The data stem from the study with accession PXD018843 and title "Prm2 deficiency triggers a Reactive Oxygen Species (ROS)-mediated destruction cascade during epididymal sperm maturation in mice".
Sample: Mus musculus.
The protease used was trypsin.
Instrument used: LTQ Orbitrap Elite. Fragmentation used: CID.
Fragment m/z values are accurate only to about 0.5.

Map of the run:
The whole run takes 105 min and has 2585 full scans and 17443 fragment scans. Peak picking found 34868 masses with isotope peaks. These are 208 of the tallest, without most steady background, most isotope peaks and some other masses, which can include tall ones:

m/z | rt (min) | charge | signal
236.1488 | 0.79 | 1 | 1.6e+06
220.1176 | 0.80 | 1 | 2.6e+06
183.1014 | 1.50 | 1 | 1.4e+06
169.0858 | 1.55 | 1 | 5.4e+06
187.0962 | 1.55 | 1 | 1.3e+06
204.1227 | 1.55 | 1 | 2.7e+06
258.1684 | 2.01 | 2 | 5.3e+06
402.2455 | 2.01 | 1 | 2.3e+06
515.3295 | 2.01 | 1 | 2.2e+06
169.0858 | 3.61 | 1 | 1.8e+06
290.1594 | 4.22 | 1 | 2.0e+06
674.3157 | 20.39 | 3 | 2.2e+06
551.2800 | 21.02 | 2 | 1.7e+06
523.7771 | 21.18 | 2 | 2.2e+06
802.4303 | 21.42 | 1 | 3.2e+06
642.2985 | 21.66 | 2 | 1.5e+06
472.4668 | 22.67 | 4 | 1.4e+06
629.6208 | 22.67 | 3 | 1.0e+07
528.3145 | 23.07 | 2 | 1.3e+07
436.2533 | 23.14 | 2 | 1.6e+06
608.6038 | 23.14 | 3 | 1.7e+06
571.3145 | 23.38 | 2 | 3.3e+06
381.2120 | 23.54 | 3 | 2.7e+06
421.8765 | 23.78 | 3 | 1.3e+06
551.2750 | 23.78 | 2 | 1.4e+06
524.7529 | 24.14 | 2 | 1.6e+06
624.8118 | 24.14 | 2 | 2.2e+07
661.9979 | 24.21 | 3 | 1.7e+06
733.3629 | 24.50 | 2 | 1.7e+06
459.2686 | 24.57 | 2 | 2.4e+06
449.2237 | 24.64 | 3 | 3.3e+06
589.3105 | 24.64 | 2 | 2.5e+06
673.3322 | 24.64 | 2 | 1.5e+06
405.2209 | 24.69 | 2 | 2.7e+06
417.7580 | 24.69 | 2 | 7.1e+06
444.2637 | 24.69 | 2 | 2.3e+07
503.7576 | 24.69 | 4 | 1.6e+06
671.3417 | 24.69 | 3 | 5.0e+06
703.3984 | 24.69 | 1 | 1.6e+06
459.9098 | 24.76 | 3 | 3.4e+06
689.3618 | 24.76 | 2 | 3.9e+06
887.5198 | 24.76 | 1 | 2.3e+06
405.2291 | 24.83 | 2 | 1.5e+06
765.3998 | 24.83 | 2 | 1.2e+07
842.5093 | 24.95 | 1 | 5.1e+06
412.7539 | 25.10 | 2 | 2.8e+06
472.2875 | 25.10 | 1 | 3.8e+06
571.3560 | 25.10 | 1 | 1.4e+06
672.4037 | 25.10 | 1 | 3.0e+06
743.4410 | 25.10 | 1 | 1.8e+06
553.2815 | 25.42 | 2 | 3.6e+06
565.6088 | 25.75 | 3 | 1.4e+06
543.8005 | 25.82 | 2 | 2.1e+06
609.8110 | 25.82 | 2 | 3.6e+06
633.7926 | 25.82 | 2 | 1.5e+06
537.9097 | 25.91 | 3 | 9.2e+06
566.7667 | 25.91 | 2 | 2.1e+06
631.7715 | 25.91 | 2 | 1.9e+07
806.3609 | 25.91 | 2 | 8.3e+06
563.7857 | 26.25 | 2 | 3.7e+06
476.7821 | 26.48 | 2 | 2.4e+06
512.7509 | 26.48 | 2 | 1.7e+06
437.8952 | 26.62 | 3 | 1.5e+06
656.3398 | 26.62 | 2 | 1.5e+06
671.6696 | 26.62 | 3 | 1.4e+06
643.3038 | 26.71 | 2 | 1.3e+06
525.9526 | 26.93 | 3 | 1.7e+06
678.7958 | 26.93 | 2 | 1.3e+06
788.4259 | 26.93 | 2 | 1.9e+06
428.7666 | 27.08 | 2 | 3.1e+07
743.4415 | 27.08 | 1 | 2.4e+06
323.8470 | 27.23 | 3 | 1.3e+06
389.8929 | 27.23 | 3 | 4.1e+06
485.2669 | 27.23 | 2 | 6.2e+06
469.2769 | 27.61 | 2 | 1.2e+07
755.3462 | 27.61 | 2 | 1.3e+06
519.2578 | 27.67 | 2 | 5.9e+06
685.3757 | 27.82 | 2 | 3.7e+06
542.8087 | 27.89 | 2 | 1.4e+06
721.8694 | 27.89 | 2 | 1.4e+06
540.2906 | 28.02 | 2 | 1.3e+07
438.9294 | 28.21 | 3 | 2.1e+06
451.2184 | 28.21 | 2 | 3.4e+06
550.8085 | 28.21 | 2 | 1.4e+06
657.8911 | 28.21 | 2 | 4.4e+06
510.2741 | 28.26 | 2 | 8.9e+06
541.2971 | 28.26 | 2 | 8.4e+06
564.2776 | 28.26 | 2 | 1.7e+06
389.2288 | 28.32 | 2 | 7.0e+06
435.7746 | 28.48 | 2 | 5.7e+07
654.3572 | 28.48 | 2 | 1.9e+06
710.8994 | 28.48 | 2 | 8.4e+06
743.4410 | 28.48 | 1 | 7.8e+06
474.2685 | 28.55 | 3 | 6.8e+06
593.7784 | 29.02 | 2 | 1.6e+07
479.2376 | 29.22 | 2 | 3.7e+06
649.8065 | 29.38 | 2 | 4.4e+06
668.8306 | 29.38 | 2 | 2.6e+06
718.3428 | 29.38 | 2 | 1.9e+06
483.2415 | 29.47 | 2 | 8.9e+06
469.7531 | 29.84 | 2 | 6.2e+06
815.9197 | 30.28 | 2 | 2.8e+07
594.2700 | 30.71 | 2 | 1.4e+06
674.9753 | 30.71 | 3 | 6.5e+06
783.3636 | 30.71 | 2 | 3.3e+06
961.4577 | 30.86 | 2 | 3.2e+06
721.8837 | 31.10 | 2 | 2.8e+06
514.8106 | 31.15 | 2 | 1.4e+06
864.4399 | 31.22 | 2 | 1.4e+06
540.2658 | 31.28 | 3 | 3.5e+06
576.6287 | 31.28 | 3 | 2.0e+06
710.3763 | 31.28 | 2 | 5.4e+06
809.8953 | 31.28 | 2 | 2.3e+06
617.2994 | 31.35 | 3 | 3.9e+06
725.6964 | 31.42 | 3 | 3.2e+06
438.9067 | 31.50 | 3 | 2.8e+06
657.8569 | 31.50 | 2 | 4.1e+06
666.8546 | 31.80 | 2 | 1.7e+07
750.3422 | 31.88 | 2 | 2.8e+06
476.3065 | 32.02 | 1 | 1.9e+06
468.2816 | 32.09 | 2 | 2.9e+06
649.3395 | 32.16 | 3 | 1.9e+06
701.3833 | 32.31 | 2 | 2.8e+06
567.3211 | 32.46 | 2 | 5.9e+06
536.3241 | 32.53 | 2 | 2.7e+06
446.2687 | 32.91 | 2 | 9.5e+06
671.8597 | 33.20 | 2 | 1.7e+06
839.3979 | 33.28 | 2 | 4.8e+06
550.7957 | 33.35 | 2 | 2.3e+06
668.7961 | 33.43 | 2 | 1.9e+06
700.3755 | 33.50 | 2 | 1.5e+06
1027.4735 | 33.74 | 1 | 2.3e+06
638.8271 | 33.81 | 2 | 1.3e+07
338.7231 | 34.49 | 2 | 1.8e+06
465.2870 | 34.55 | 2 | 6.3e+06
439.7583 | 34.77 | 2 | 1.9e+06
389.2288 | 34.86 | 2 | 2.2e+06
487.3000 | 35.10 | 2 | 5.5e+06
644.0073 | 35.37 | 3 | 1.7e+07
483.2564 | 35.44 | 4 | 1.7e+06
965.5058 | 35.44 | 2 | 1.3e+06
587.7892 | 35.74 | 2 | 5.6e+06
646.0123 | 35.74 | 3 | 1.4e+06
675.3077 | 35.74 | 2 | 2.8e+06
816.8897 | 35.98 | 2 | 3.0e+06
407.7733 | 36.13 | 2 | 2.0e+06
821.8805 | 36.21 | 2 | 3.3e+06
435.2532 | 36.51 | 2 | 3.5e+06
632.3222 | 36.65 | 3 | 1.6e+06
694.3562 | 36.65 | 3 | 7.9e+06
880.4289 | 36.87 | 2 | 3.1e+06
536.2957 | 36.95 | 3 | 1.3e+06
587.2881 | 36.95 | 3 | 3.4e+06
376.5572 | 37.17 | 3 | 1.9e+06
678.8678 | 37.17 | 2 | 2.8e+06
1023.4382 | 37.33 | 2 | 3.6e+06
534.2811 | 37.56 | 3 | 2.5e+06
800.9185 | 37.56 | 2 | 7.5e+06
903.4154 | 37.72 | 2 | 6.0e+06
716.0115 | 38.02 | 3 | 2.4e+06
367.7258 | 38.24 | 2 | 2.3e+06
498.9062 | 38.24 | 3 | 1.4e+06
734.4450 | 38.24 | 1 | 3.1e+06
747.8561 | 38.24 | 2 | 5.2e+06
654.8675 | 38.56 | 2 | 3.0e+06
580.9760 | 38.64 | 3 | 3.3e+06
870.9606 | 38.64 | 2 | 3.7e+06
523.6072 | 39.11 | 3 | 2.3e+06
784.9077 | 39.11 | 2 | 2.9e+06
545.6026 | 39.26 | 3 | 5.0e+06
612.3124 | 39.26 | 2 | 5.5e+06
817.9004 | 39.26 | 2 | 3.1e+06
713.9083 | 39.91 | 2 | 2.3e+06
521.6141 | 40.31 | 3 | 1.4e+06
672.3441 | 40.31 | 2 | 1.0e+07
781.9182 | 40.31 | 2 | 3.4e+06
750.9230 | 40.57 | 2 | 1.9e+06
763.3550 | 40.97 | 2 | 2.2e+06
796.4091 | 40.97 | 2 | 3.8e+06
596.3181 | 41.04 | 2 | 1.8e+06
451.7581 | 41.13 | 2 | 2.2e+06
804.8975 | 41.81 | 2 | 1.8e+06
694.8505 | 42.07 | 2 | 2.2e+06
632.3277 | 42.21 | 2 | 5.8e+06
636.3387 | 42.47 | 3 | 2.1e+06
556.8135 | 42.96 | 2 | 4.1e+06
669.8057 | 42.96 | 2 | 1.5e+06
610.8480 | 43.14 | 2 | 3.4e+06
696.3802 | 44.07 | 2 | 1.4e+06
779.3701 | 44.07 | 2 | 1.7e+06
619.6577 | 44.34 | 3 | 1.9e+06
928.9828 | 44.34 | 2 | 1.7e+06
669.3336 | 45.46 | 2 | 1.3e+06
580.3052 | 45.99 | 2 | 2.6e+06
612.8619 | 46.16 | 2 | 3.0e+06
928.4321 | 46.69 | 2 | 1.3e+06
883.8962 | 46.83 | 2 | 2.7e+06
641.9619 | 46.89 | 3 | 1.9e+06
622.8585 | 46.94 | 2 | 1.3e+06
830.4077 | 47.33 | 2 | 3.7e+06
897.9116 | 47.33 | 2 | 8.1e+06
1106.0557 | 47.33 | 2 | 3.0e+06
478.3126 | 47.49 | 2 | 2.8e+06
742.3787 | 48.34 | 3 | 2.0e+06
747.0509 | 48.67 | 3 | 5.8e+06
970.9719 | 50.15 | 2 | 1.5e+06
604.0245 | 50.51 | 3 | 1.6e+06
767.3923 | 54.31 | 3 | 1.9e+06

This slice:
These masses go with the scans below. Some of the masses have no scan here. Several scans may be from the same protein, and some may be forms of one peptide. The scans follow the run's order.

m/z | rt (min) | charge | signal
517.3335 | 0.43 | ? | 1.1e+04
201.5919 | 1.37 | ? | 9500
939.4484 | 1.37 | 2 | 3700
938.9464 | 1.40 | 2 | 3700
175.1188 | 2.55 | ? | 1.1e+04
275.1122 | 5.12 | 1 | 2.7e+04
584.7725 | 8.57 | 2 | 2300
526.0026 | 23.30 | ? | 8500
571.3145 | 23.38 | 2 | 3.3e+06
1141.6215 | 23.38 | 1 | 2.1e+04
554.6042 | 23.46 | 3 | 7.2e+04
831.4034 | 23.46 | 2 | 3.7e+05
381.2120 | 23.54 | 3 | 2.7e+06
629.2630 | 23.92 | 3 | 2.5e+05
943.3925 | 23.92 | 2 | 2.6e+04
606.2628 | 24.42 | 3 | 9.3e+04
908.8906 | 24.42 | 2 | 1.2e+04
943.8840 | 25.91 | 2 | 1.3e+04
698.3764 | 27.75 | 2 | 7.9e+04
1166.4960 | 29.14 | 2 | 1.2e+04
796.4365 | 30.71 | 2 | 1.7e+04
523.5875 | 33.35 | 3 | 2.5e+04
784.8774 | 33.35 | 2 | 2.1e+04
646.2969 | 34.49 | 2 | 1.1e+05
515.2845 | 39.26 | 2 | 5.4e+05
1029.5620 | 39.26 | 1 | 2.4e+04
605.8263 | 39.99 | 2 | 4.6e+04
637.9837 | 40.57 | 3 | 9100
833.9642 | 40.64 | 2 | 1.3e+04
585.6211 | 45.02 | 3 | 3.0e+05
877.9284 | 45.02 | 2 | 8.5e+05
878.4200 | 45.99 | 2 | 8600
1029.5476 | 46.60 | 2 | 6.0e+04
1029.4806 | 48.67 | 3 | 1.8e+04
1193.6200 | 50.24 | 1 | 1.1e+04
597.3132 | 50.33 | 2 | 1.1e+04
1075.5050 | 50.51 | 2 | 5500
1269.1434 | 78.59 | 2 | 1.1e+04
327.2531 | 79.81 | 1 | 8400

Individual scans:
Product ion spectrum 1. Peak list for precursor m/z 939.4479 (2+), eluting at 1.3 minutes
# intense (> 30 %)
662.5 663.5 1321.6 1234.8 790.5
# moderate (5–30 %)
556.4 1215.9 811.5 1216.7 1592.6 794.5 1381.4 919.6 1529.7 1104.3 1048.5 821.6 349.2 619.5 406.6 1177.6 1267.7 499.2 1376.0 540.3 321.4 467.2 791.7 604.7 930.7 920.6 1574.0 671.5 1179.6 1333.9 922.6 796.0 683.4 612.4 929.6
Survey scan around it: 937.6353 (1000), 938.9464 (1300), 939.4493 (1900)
Putative peptide: ASKPTASGEEEKPSESSR at M+1
ID confidence: almost certain
Source protein: Equatorin (Eqtn, Q9D9V2)
Fragment annotation:
349.2: y3+
467.2: b5-H2O+
556.4: b6+
662.5: y6+
663.5: y6+ isotope
683.4: b8-NH3+
790.5: y7+
796.0: y15++
811.5: b9-H2O+
919.6: y8+
920.6: y8+ isotope
1048.5: y9+
1177.6: y10+
1234.8: y11+
1321.6: y12+

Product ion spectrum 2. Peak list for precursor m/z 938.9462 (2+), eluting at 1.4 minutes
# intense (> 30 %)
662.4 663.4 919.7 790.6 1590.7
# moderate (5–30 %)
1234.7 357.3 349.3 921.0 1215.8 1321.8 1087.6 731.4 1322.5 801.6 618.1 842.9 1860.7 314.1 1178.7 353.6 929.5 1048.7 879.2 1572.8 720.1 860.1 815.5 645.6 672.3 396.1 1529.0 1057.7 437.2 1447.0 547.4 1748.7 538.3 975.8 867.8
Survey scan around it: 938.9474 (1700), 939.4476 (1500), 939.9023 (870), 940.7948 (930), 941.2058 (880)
Putative peptide: ASKPTASGEEEKPSESSR
ID confidence: almost certain
Source protein: Equatorin (Eqtn, Q9D9V2)
Fragment annotation:
349.3: y3+
538.3: b6-H2O+
547.4: y5-H2O+
618.1: y11++
645.6: y6-NH3+
662.4: y6+
663.4: y6+ isotope
672.3: a8+
790.6: y7+
801.6: a9+
860.1: y16++
919.7: y8+
1048.7: y9+
1087.6: b11+
1215.8: b12+
1234.7: y11+
1321.8: y12+
1529.0: b15+
1572.8: y15-H2O+
1590.7: y15+

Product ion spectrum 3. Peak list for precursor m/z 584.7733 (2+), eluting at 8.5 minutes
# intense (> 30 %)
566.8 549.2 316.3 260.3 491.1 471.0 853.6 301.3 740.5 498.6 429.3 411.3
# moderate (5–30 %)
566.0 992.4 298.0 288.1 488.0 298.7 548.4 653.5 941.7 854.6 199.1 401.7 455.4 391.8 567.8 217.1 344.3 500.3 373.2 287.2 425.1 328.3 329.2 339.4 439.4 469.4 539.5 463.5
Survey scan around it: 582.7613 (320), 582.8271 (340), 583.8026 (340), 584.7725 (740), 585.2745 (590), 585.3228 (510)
Putative peptide: DTVISETM[Oxidation]EK
ID confidence: highly likely
Source protein: Golgi-associated RAB2B interactor protein 3 (Garin3, Q5STT6)
Fragment annotation:
217.1: b2+
316.3: b3+
411.3: b4-H2O+
429.3: b4+
653.5: y5+
740.5: y6+
853.6: y7+
854.6: y7+ isotope

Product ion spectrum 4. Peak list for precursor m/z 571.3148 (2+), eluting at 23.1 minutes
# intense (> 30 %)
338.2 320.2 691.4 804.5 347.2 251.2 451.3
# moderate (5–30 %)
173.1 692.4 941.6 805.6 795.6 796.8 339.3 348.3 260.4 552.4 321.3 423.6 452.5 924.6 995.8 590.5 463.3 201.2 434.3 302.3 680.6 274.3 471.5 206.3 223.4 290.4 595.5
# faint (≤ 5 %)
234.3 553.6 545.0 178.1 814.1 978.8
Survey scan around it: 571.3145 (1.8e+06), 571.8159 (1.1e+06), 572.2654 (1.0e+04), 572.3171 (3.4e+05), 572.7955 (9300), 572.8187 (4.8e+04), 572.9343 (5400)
Putative peptide: SIHLTQDSLK
ID confidence: almost certain
Source protein: Zona pellucida-binding protein 1 (Zpbp, Q62522)
Fragment annotation:
173.1: a2+
201.2: b2+
260.4: y2+
320.2: b3-H2O+
338.2: b3+
347.2: y3+
451.3: b4+
452.5: b4+ isotope
471.5: y8++
552.4: b5+
553.6: b5+ isotope
680.6: b6+
691.4: y6+
692.4: y6+ isotope
795.6: b7+
804.5: y7+
805.6: y7+ isotope
924.6: y8-NH3+
941.6: y8+

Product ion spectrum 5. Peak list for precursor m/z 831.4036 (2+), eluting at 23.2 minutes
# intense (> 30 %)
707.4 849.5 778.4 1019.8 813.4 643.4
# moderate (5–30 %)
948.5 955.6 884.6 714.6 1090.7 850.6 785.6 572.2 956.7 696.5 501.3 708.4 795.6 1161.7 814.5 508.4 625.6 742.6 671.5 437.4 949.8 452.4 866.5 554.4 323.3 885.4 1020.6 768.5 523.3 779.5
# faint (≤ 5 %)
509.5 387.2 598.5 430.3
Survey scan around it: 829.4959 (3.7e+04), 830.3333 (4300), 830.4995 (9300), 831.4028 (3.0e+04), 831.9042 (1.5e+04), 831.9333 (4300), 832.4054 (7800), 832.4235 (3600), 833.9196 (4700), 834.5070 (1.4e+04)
Putative peptide: AAGGPM[Oxidation]AAAVAAPSAGM[Oxidation]TK
ID confidence: almost certain
Source protein: Golgi-associated RAB2B interactor protein 3 (Garin3, Q5STT6)
Fragment annotation:
452.4: y4+
501.3: b6+
523.3: y5+
554.4: b7-H2O+
572.2: b7+
625.6: b8-H2O+
643.4: b8+
696.5: b9-H2O+
707.4: y7+
708.4: y7+ isotope
714.6: b9+
778.4: y8+
779.5: y8+ isotope
795.6: b10-H2O+
813.4: b10+
814.5: b10+ isotope
849.5: y9+
850.6: y9+ isotope
866.5: b11-H2O+
884.6: b11+
948.5: y10+
955.6: b12+
956.7: b12+ isotope
1019.8: y11+
1020.6: y11+ isotope
1090.7: y12+
1161.7: y13+

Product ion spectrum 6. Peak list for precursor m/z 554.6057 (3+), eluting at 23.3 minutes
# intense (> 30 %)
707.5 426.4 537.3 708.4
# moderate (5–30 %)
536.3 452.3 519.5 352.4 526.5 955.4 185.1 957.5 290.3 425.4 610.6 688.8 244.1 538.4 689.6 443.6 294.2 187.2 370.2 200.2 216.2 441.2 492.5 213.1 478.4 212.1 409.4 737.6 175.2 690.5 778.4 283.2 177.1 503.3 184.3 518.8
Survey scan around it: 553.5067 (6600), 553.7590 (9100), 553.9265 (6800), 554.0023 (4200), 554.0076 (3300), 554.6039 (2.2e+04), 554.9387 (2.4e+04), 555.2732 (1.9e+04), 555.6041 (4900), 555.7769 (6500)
Same neutral mass as scan 5, in a different charge state and at about the same time. The peaks in common include that scan's y4+, y7+ and y8+.
Putative peptide: AAGGPM[Oxidation]AAAVAAPSAGM[Oxidation]TK
ID confidence: highly likely
Source protein: Golgi-associated RAB2B interactor protein 3 (Garin3, Q5STT6)
Fragment annotation:
200.2: b3+
425.4: y9++
452.3: y4+
478.4: b12++
707.5: y7+
708.4: y7+ isotope
778.4: y8+

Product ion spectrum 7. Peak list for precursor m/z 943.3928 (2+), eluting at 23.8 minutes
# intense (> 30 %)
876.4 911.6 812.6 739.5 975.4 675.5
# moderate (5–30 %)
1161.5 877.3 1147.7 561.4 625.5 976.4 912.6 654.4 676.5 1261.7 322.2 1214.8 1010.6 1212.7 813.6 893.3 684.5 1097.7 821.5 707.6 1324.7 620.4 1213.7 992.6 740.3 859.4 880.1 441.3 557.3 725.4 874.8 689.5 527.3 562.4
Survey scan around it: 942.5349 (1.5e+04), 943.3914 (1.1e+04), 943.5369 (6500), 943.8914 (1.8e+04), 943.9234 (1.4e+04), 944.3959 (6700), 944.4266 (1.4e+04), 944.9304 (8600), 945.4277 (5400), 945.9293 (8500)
Putative peptide: SADSNSYWVHNSSEM[Oxidation]R
ID confidence: highly likely
Source protein: Equatorin (Eqtn, Q9D9V2)
Fragment annotation:
322.2: y2+
625.5: y5+
707.6: b7-H2O+
725.4: b7+
739.5: y6+
740.3: y6+ isotope
859.4: y7-NH3+
876.4: y7+
877.3: y7+ isotope
911.6: b8+
912.6: b8+ isotope
975.4: y8+
976.4: y8+ isotope
992.6: b9-H2O+
1010.6: b9+
1147.7: b10+
1161.5: y9+
1261.7: b11+
1324.7: y10+

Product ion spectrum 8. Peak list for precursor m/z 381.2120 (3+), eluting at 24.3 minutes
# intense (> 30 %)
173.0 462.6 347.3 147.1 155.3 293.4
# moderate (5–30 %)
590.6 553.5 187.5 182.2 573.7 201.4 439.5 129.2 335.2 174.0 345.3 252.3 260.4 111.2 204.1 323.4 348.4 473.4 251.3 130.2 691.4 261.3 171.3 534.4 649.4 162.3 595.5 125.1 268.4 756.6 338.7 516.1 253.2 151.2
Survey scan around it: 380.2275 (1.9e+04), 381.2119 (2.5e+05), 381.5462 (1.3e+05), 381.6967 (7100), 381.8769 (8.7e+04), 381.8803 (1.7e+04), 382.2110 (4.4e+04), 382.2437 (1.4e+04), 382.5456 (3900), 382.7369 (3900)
Same neutral mass as scan 4, in a different charge state. The peaks in common include that scan's b2+, y2+, y3+ and y6+.
Putative peptide: SIHLTQDSLK
ID confidence: almost certain
Source protein: Zona pellucida-binding protein 1 (Zpbp, Q62522)
Fragment annotation:
147.1: y1+
201.4: b2+
260.4: y2+
347.3: y3+
462.6: y4+
590.6: y5+
691.4: y6+

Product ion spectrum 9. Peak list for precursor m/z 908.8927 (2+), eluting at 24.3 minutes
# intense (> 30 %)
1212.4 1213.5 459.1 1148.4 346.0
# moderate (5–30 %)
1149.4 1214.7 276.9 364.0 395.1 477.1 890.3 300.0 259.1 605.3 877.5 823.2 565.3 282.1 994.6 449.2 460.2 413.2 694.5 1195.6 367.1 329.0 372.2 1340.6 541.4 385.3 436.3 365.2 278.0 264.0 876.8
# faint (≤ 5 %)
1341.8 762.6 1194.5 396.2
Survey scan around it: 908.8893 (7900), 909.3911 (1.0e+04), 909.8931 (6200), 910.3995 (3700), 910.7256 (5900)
Putative peptide: M[Oxidation]ESLKPYEEEEM[Oxidation]GGR
ID confidence: almost certain
Source protein: Spermatogenesis-associated protein 32 (Spata32, Q8C5V0)
Fragment annotation:
259.1: b2-H2O+
276.9: b2+
346.0: b3-H2O+
364.0: b3+
436.3: y4+
449.2: a4+
459.1: b4-H2O+
460.2: b4-H2O+ isotope
477.1: b4+
565.3: y5+
605.3: b5+
694.5: y6+
823.2: y7+
994.6: b8+
1194.5: y10-H2O+
1195.6: y10-NH3+
1212.4: y10+
1213.5: y10+ isotope
1340.6: y11+
1341.8: y11+ isotope

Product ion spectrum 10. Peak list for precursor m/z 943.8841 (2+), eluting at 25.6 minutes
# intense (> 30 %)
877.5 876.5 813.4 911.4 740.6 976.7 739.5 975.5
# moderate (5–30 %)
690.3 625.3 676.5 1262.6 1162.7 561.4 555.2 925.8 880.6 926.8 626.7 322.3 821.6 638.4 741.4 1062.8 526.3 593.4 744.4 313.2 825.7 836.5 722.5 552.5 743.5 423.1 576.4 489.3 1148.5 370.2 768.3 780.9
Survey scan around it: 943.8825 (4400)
Compared with scan 7, the neutral mass is about 0.98 Da heavier. The peaks in common include that scan's b8+, y2+ and y5+.
Putative peptide: SADSNSYWVHN[Deamidated]SSEM[Oxidation]R
ID confidence: more likely than not
Source protein: Equatorin (Eqtn, Q9D9V2), if the peptide is right
Fragment annotation:
322.3: y2+
625.3: y5+
722.5: y6-H2O+
740.6: y6+
877.5: y7+
911.4: b8+
976.7: y8+
1162.7: y9+
1262.6: b11+

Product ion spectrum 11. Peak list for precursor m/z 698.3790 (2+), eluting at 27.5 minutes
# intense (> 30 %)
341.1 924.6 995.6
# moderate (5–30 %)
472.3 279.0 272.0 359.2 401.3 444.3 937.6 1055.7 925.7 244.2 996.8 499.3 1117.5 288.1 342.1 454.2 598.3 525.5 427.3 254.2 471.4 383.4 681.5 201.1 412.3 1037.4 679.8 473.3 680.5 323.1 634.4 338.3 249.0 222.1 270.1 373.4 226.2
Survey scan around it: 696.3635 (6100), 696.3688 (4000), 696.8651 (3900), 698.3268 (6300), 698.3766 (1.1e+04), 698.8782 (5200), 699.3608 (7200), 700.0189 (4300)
Putative peptide: LSAEAPTQVSAPPK
ID confidence: almost certain
Source protein: Expressed sequence BB014433 (BB014433, Q8C5R5)
Fragment annotation:
201.1: b2+
226.2: y2-H2O+
244.2: y2+ or a3+
254.2: b3-H2O+
272.0: b3+
323.1: y3-H2O+
341.1: y3+
373.4: a4+
383.4: b4-H2O+
401.3: b4+
412.3: y4+
444.3: a5+
454.2: b5-H2O+
472.3: b5+
473.3: b5+ isotope
499.3: y5+
598.3: y6+
924.6: y9+
925.7: y9+ isotope
995.6: y10+
1055.7: b11+

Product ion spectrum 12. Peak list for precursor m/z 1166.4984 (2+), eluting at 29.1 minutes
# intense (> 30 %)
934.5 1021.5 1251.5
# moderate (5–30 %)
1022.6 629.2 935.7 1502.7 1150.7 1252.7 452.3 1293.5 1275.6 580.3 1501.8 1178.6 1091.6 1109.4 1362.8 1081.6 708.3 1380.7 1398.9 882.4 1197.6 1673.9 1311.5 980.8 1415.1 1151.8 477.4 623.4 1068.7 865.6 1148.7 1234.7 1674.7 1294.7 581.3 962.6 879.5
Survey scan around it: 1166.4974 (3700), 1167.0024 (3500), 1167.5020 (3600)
Putative peptide: TTPETEGDSYTESPEQQNYR
ID confidence: almost certain
Source protein: Spermatogenesis-associated protein 32 (Spata32, Q8C5V0)
Fragment annotation:
452.3: y3+
580.3: y4+
581.3: y4+ isotope
708.3: y5+
934.5: y7+
1021.5: y8+
1022.6: y8+ isotope
1081.6: b10+
1150.7: y9+
1151.8: y9+ isotope
1234.7: y10-NH3+
1251.5: y10+
1252.7: y10+ isotope
1293.5: b12-H2O+
1311.5: b12+
1380.7: b13-H2O+
1501.8: y12+
1673.9: y14+

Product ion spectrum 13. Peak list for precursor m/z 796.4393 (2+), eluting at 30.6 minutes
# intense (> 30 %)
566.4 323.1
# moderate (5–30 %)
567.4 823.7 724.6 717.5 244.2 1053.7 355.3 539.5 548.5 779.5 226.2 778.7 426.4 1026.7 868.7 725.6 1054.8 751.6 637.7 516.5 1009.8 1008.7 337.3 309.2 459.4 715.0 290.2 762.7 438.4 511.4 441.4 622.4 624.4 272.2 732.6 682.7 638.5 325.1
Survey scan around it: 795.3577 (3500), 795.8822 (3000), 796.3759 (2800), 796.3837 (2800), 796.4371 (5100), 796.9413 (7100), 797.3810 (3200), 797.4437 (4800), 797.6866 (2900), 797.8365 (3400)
Putative peptide: PGAEALTEVSAPPKPK
ID confidence: almost certain
Source protein: Expressed sequence BB014433 (BB014433, Q8C5R5)
Fragment annotation:
226.2: b3+
244.2: y2+
337.3: b4-H2O+
355.3: b4+
426.4: b5+
511.4: a6+
539.5: b6+
548.5: y5-H2O+
566.4: y5+
567.4: y5+ isotope
622.4: b7-H2O+
637.7: y6+
724.6: y7+
725.6: y7+ isotope
823.7: y8+
868.7: b9+
1008.7: b11-H2O+
1026.7: b11+
1053.7: y10+
1054.8: y10+ isotope

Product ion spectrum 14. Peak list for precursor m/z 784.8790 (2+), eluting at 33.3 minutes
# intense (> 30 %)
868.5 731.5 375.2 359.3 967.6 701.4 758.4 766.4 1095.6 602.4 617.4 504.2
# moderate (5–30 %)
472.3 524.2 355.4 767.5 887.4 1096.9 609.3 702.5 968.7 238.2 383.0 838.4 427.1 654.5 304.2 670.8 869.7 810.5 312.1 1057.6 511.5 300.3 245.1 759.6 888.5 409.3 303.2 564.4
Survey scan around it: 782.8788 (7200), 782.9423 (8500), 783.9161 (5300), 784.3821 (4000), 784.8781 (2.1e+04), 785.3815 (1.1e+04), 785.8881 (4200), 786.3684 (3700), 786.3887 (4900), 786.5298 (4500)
Putative peptide: NDPM[Oxidation]GAVHNIESLR
ID confidence: almost certain
Source protein: Mitochondrial chaperone BCS1 (Bcs1l, Q9CZP5)
Fragment annotation:
375.2: y3+
504.2: y4+
602.4: b6+
617.4: y5+
701.4: b7+
702.5: b7+ isotope
731.5: y6+
838.4: b8+
868.5: y7+
869.7: y7+ isotope
967.6: y8+
968.7: y8+ isotope
1095.6: y10+

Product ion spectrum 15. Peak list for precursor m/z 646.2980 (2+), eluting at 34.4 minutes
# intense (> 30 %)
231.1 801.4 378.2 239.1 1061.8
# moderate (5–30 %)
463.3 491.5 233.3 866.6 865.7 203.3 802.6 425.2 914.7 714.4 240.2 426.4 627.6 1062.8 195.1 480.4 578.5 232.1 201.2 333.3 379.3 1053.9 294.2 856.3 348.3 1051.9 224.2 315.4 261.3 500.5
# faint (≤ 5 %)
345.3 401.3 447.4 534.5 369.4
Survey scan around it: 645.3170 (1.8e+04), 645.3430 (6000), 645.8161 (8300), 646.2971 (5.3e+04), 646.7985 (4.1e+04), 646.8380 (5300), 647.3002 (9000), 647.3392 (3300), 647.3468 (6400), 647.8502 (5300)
Putative peptide: TEFISSM[Oxidation]EGFK
ID confidence: almost certain
Source protein: Gamma-glutamyl hydrolase (Ggh, Q9Z0L8)
Fragment annotation:
203.3: a2+
231.1: b2+
294.2: y2+
333.3: y3-H2O+
378.2: b3+
379.3: b3+ isotope
401.3: y7++
463.3: y4-NH3+ or a4+
480.4: y4+
491.5: b4+
578.5: b5+
627.6: y5+
714.4: y6+
801.4: y7+
802.6: y7+ isotope
914.7: y8+
1061.8: y9+
1062.8: y9+ isotope

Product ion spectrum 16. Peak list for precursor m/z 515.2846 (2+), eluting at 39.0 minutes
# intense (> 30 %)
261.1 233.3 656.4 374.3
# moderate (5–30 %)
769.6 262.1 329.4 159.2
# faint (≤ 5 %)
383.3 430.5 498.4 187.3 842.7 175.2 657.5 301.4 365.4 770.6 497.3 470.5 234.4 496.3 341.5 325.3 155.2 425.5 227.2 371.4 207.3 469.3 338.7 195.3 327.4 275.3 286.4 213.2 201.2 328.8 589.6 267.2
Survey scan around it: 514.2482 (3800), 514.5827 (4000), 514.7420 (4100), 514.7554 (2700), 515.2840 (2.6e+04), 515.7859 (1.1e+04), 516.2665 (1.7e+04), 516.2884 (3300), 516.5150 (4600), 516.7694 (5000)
Putative peptide: FLLPEEPGK
ID confidence: highly likely
Source protein: Equatorin (Eqtn, Q9D9V2)
Fragment annotation:
187.3: y2-NH3+
233.3: a2+
261.1: b2+
301.4: y3+
374.3: b3+
656.4: y6+
657.5: y6+ isotope
769.6: y7+
770.6: y7+ isotope

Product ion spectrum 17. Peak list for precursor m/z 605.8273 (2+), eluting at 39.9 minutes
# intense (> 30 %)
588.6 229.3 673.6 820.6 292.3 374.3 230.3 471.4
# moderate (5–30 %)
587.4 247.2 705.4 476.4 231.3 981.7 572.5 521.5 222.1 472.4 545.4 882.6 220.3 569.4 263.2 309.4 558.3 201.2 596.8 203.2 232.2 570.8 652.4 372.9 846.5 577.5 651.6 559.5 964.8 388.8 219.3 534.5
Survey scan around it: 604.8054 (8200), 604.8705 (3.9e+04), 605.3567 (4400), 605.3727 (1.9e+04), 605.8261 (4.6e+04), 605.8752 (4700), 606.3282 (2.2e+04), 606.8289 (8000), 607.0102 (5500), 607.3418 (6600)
Putative peptide: QYVFTTPNIK
ID confidence: almost certain
Source protein: Equatorin (Eqtn, Q9D9V2)
Fragment annotation:
292.3: b2+
374.3: y3+
471.4: y4+
472.4: y4+ isotope
521.5: b4-NH3+
572.5: y5+
596.8: prec-H2O++
673.6: y6+
820.6: y7+

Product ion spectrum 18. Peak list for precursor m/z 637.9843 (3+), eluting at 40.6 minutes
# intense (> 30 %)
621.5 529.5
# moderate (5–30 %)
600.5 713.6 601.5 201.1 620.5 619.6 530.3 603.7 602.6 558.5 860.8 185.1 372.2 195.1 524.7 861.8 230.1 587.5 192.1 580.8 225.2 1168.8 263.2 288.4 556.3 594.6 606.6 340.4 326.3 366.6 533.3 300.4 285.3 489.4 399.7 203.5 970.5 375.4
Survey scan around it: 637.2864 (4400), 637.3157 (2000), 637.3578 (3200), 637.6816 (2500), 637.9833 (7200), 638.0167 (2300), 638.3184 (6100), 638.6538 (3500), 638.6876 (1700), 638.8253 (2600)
Putative peptide: HM[Oxidation]DHVESSLFIAPGTVR
ID confidence: almost certain
Source protein: Calmin (Clmn, Q8C5W0)
Fragment annotation:
285.3: b2+
372.2: a3+
375.4: y3+
529.5: y5+
530.3: y5+ isotope
600.5: y6+
713.6: y7+
860.8: y8+ or b16-H2O++

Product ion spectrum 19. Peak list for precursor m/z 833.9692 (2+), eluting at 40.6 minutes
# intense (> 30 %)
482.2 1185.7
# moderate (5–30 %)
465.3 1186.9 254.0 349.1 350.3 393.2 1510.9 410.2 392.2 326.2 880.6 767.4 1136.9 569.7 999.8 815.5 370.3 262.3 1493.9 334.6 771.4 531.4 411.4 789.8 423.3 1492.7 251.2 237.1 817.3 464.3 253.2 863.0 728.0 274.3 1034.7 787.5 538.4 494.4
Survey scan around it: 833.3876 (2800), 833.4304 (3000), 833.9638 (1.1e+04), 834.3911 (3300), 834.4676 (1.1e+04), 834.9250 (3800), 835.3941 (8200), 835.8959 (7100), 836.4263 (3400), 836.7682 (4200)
Putative peptide: RPLDSVVLQQGLADR
ID confidence: almost certain
Source protein: Mitochondrial chaperone BCS1 (Bcs1l, Q9CZP5)
Fragment annotation:
237.1: b2-NH3+
254.0: b2+
349.1: b3-H2O+
464.3: b4-H2O+
465.3: b4-NH3+
482.2: b4+
531.4: y5+
767.4: b7+
787.5: y7+
880.6: b8+
999.8: y9+
1136.9: b10+
1185.7: y11+
1493.9: y14-NH3+
1510.9: y14+

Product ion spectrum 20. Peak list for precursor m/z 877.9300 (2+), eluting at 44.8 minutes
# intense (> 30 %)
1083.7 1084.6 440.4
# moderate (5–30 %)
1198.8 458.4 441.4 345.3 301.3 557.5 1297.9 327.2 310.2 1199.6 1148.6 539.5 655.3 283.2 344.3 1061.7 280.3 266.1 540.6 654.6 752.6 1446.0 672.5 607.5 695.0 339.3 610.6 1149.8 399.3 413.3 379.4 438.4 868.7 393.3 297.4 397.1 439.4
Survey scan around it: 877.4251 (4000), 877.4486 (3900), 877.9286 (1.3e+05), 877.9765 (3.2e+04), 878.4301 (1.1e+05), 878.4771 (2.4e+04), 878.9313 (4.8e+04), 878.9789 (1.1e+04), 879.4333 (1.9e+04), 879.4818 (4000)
Putative peptide: NTELVDPSFQWHGPK
ID confidence: almost certain
Source protein: Zona pellucida-binding protein 1 (Zpbp, Q62522)
Fragment annotation:
301.3: y3+
327.2: b3-H2O+
345.3: b3+
438.4: y4+
440.4: b4-H2O+
458.4: b4+
539.5: b5-H2O+
557.5: b5+
607.5: y5-NH3+
654.6: b6-H2O+
672.5: b6+
752.6: y6+
1083.7: y9+
1084.6: y9+ isotope
1198.8: y10+
1199.6: y10+ isotope
1297.9: y11+

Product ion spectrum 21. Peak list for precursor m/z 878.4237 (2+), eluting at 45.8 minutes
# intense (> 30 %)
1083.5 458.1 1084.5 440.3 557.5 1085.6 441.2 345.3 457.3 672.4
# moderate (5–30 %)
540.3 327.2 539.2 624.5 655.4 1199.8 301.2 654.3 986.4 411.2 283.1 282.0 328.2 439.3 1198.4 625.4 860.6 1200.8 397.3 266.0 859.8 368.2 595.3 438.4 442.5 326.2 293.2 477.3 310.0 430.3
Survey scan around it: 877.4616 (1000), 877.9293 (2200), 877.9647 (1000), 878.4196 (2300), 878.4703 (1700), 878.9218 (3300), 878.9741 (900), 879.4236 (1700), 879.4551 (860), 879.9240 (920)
Putative peptide: NTELVDPSFQWHGPK at M+1
ID confidence: about even
Other possibilities: NTELVDPSFQ[Deamidated]WHGPK - less likely
Deamidation and a 13C precursor both add about 1 Da.
Source protein: Zona pellucida-binding protein 1 (Zpbp, Q62522), if the peptide is right
Fragment annotation (first sequence):
283.1: y3-H2O+
301.2: y3+
327.2: b3-H2O+
345.3: b3+
430.3: a4+
438.4: y4+
440.3: b4-H2O+
458.1: b4+
539.2: b5-H2O+
540.3: b5-NH3+
557.5: b5+
624.5: y5+
654.3: b6-H2O+
655.4: b6-NH3+
672.4: b6+
986.4: y8+ or b9-NH3+
1083.5: y9+
1084.5: y9+ isotope
1198.4: y10+

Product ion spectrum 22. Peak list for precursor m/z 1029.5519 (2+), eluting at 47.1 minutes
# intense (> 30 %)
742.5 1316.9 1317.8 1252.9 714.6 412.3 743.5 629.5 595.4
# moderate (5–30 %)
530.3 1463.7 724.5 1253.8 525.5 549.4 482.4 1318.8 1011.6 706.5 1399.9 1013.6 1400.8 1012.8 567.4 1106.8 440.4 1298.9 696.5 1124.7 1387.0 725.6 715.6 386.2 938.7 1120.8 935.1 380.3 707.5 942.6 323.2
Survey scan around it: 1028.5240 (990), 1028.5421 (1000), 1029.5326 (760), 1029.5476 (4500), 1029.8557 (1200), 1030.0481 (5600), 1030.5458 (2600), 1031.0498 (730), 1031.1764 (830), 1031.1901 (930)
Putative peptide: IVGSTHFPVSVYVM[Oxidation]LHQK
ID confidence: highly likely
Source protein: Zona pellucida-binding protein 1 (Zpbp, Q62522)
Fragment annotation:
412.3: y3+
440.4: b5-H2O+
525.5: y4+
567.4: a6+
595.4: b6+
714.6: a7+
724.5: b7-H2O+
725.6: b7-H2O+ isotope
742.5: b7+
743.5: b7+ isotope
938.7: b9+
1106.8: b11-H2O+
1120.8: y9+
1124.7: b11+
1316.9: y11+
1317.8: y11+ isotope
1387.0: b13+
1463.7: y12+

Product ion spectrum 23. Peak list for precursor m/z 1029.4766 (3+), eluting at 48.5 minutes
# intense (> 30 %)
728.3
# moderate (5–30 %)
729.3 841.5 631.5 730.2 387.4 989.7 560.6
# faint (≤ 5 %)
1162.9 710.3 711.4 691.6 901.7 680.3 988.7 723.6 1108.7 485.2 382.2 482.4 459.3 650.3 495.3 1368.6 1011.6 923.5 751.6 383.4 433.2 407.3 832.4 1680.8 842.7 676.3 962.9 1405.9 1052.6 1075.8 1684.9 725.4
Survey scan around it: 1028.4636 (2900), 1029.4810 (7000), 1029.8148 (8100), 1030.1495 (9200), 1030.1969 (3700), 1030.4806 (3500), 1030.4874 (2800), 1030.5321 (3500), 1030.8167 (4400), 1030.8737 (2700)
Putative peptide: SKPM[Oxidation]DFSAGSNQTVLTDESSFLPPEETR
ID confidence: highly likely
Source protein: Equatorin (Eqtn, Q9D9V2)
Fragment annotation:
387.4: y3-H2O+
631.5: y5+
728.3: y6+
729.3: y6+ isotope
841.5: y7+
842.7: y7+ isotope
988.7: y8+
1680.8: b16+

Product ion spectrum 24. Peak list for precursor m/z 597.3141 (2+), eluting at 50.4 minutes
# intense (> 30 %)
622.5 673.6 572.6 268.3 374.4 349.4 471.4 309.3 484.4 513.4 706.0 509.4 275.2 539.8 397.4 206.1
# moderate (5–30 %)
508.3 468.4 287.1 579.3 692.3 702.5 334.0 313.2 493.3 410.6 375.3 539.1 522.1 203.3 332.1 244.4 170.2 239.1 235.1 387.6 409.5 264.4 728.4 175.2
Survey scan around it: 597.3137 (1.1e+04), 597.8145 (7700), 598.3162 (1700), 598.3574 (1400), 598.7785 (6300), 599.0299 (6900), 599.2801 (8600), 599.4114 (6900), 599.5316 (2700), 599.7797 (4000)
Relative to scan 17, this peptide measures about 17.03 Da lighter. The peaks in common include that scan's y4+, y5+ and y6+. Shifted by that mass: scan 17's b2+ to 275.2.
Putative peptide: [Gln->pyro-Glu]-QYVFTTPNIK
ID confidence: highly likely
Source protein: Equatorin (Eqtn, Q9D9V2)
Fragment annotation:
275.2: b2+
287.1: y5++
374.4: y3+ or b3+
471.4: y4+
572.6: y5+
622.5: b5+
673.6: y6+

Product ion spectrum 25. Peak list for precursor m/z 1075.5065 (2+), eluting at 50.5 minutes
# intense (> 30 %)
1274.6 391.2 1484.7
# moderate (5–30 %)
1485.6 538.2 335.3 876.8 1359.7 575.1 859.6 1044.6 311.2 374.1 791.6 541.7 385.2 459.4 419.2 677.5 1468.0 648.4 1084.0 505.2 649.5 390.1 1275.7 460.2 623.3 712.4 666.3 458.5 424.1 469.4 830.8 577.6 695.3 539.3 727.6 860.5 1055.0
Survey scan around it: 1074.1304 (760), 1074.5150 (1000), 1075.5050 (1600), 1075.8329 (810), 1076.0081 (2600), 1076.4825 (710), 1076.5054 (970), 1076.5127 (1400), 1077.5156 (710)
Putative peptide: DQFFQPIPASDLNATNEDK
ID confidence: highly likely
Source protein: Equatorin (Eqtn, Q9D9V2)
Fragment annotation:
374.1: b3-NH3+
391.2: y3+ or b3+
505.2: y4+
538.2: b4+
539.3: b4+ isotope
648.4: b5-H2O+
666.3: b5+
677.5: y6+
791.6: y7+
859.6: b7-NH3+
860.5: b7-NH3+ isotope
1044.6: b9+
1274.6: y12+
1275.7: y12+ isotope
1359.7: b12+
1484.7: y14+
1485.6: y14+ isotope

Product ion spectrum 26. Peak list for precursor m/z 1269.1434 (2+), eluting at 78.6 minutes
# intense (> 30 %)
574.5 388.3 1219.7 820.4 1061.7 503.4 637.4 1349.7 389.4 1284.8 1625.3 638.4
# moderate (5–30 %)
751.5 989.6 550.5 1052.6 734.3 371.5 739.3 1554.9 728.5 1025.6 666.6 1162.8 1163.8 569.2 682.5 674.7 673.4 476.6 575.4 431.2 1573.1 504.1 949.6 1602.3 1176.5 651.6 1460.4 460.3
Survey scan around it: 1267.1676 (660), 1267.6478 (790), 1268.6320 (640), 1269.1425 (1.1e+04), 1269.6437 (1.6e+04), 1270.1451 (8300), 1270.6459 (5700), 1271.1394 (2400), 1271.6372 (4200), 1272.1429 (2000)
Putative peptide: AEPLPEIYYIEGTLQM[Oxidation]VWVNR
ID confidence: almost certain
Source protein: Zona pellucida-binding protein 1 (Zpbp, Q62522)
Fragment annotation:
388.3: y3+
574.5: y4+
575.4: y4+ isotope
637.4: b6+
673.4: y5+
820.4: y6+
1061.7: y8+
1162.8: y9+
1219.7: y10+
1625.3: y13+

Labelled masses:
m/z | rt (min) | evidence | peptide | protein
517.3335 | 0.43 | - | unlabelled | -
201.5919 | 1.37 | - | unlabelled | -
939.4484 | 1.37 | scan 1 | ASKPTASGEEEKPSESSR at M+1 | Eqtn
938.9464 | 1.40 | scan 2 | ASKPTASGEEEKPSESSR | Eqtn
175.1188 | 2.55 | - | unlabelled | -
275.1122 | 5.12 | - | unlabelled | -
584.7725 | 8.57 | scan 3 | DTVISETM[Oxidation]EK | Garin3
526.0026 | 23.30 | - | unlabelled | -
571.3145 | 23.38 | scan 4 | SIHLTQDSLK | Zpbp
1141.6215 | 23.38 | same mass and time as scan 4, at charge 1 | SIHLTQDSLK | Zpbp
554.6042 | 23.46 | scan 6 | AAGGPM[Oxidation]AAAVAAPSAGM[Oxidation]TK | Garin3
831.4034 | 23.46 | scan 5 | AAGGPM[Oxidation]AAAVAAPSAGM[Oxidation]TK | Garin3
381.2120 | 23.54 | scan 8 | SIHLTQDSLK | Zpbp
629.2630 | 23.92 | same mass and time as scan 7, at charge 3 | SADSNSYWVHNSSEM[Oxidation]R | Eqtn
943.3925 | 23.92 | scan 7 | SADSNSYWVHNSSEM[Oxidation]R | Eqtn
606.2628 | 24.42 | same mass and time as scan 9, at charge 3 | M[Oxidation]ESLKPYEEEEM[Oxidation]GGR | Spata32
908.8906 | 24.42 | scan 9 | M[Oxidation]ESLKPYEEEEM[Oxidation]GGR | Spata32
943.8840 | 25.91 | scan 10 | SADSNSYWVHN[Deamidated]SSEM[Oxidation]R (uncertain) | Eqtn, if the peptide is right
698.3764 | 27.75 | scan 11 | LSAEAPTQVSAPPK | Expressed sequence BB014433 (Q8C5R5)
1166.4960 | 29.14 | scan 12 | TTPETEGDSYTESPEQQNYR | Spata32
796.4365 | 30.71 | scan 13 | PGAEALTEVSAPPKPK | Expressed sequence BB014433 (Q8C5R5)
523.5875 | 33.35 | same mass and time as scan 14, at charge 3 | NDPM[Oxidation]GAVHNIESLR | Bcs1l
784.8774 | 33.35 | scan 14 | NDPM[Oxidation]GAVHNIESLR | Bcs1l
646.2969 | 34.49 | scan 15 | TEFISSM[Oxidation]EGFK | Ggh
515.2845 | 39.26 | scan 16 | FLLPEEPGK | Eqtn
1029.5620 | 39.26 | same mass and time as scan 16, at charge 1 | FLLPEEPGK | Eqtn
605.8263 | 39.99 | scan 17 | QYVFTTPNIK | Eqtn
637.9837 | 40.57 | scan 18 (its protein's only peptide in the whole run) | HM[Oxidation]DHVESSLFIAPGTVR | Clmn (rests on one peptide)
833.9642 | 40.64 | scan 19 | RPLDSVVLQQGLADR | Bcs1l
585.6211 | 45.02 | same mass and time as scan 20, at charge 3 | NTELVDPSFQWHGPK | Zpbp
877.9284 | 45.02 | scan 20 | NTELVDPSFQWHGPK | Zpbp
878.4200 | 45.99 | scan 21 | NTELVDPSFQWHGPK at M+1 (only a guess) | Zpbp, if the peptide is right
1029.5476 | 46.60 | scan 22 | IVGSTHFPVSVYVM[Oxidation]LHQK | Zpbp
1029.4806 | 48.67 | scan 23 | SKPM[Oxidation]DFSAGSNQTVLTDESSFLPPEETR | Eqtn
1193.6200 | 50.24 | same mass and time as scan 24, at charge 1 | [Gln->pyro-Glu]-QYVFTTPNIK | Eqtn
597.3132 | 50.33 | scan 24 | [Gln->pyro-Glu]-QYVFTTPNIK | Eqtn
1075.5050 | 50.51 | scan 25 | DQFFQPIPASDLNATNEDK | Eqtn
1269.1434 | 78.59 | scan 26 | AEPLPEIYYIEGTLQM[Oxidation]VWVNR | Zpbp
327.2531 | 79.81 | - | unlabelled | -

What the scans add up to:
- Scans 1, 2, 7, 16, 17, 23, 24 and 25: 6 peptides of Equatorin (Eqtn, Q9D9V2). These scans cover residues 78-87, 109-126, 155-173, 248-263 and 272-308 of its 337 residues. Scan 10 may belong here too.
- Scans 3, 5 and 6: 2 peptides of Golgi-associated RAB2B interactor protein 3 (Garin3, Q5STT6). These scans cover residues 346-364 and 648-657 of its 665 residues.
- Scans 4, 8, 20, 22 and 26: 4 peptides of Zona pellucida-binding protein 1 (Zpbp, Q62522). These scans cover residues 52-79, 92-106 and 280-300 of its 350 residues. Scan 21 may belong here too.
- Scans 9 and 12: 2 peptides of Spermatogenesis-associated protein 32 (Spata32, Q8C5V0). These scans cover residues 79-113 of its 334 residues.
- Scans 11 and 13: 2 peptides of Expressed sequence BB014433 (BB014433, Q8C5R5). These scans cover residues 159-174 and 187-200 of its 389 residues.
- Scans 14 and 19: 2 peptides of Mitochondrial chaperone BCS1 (Bcs1l, Q9CZP5). These scans cover residues 186-200 and 405-418 of its 418 residues.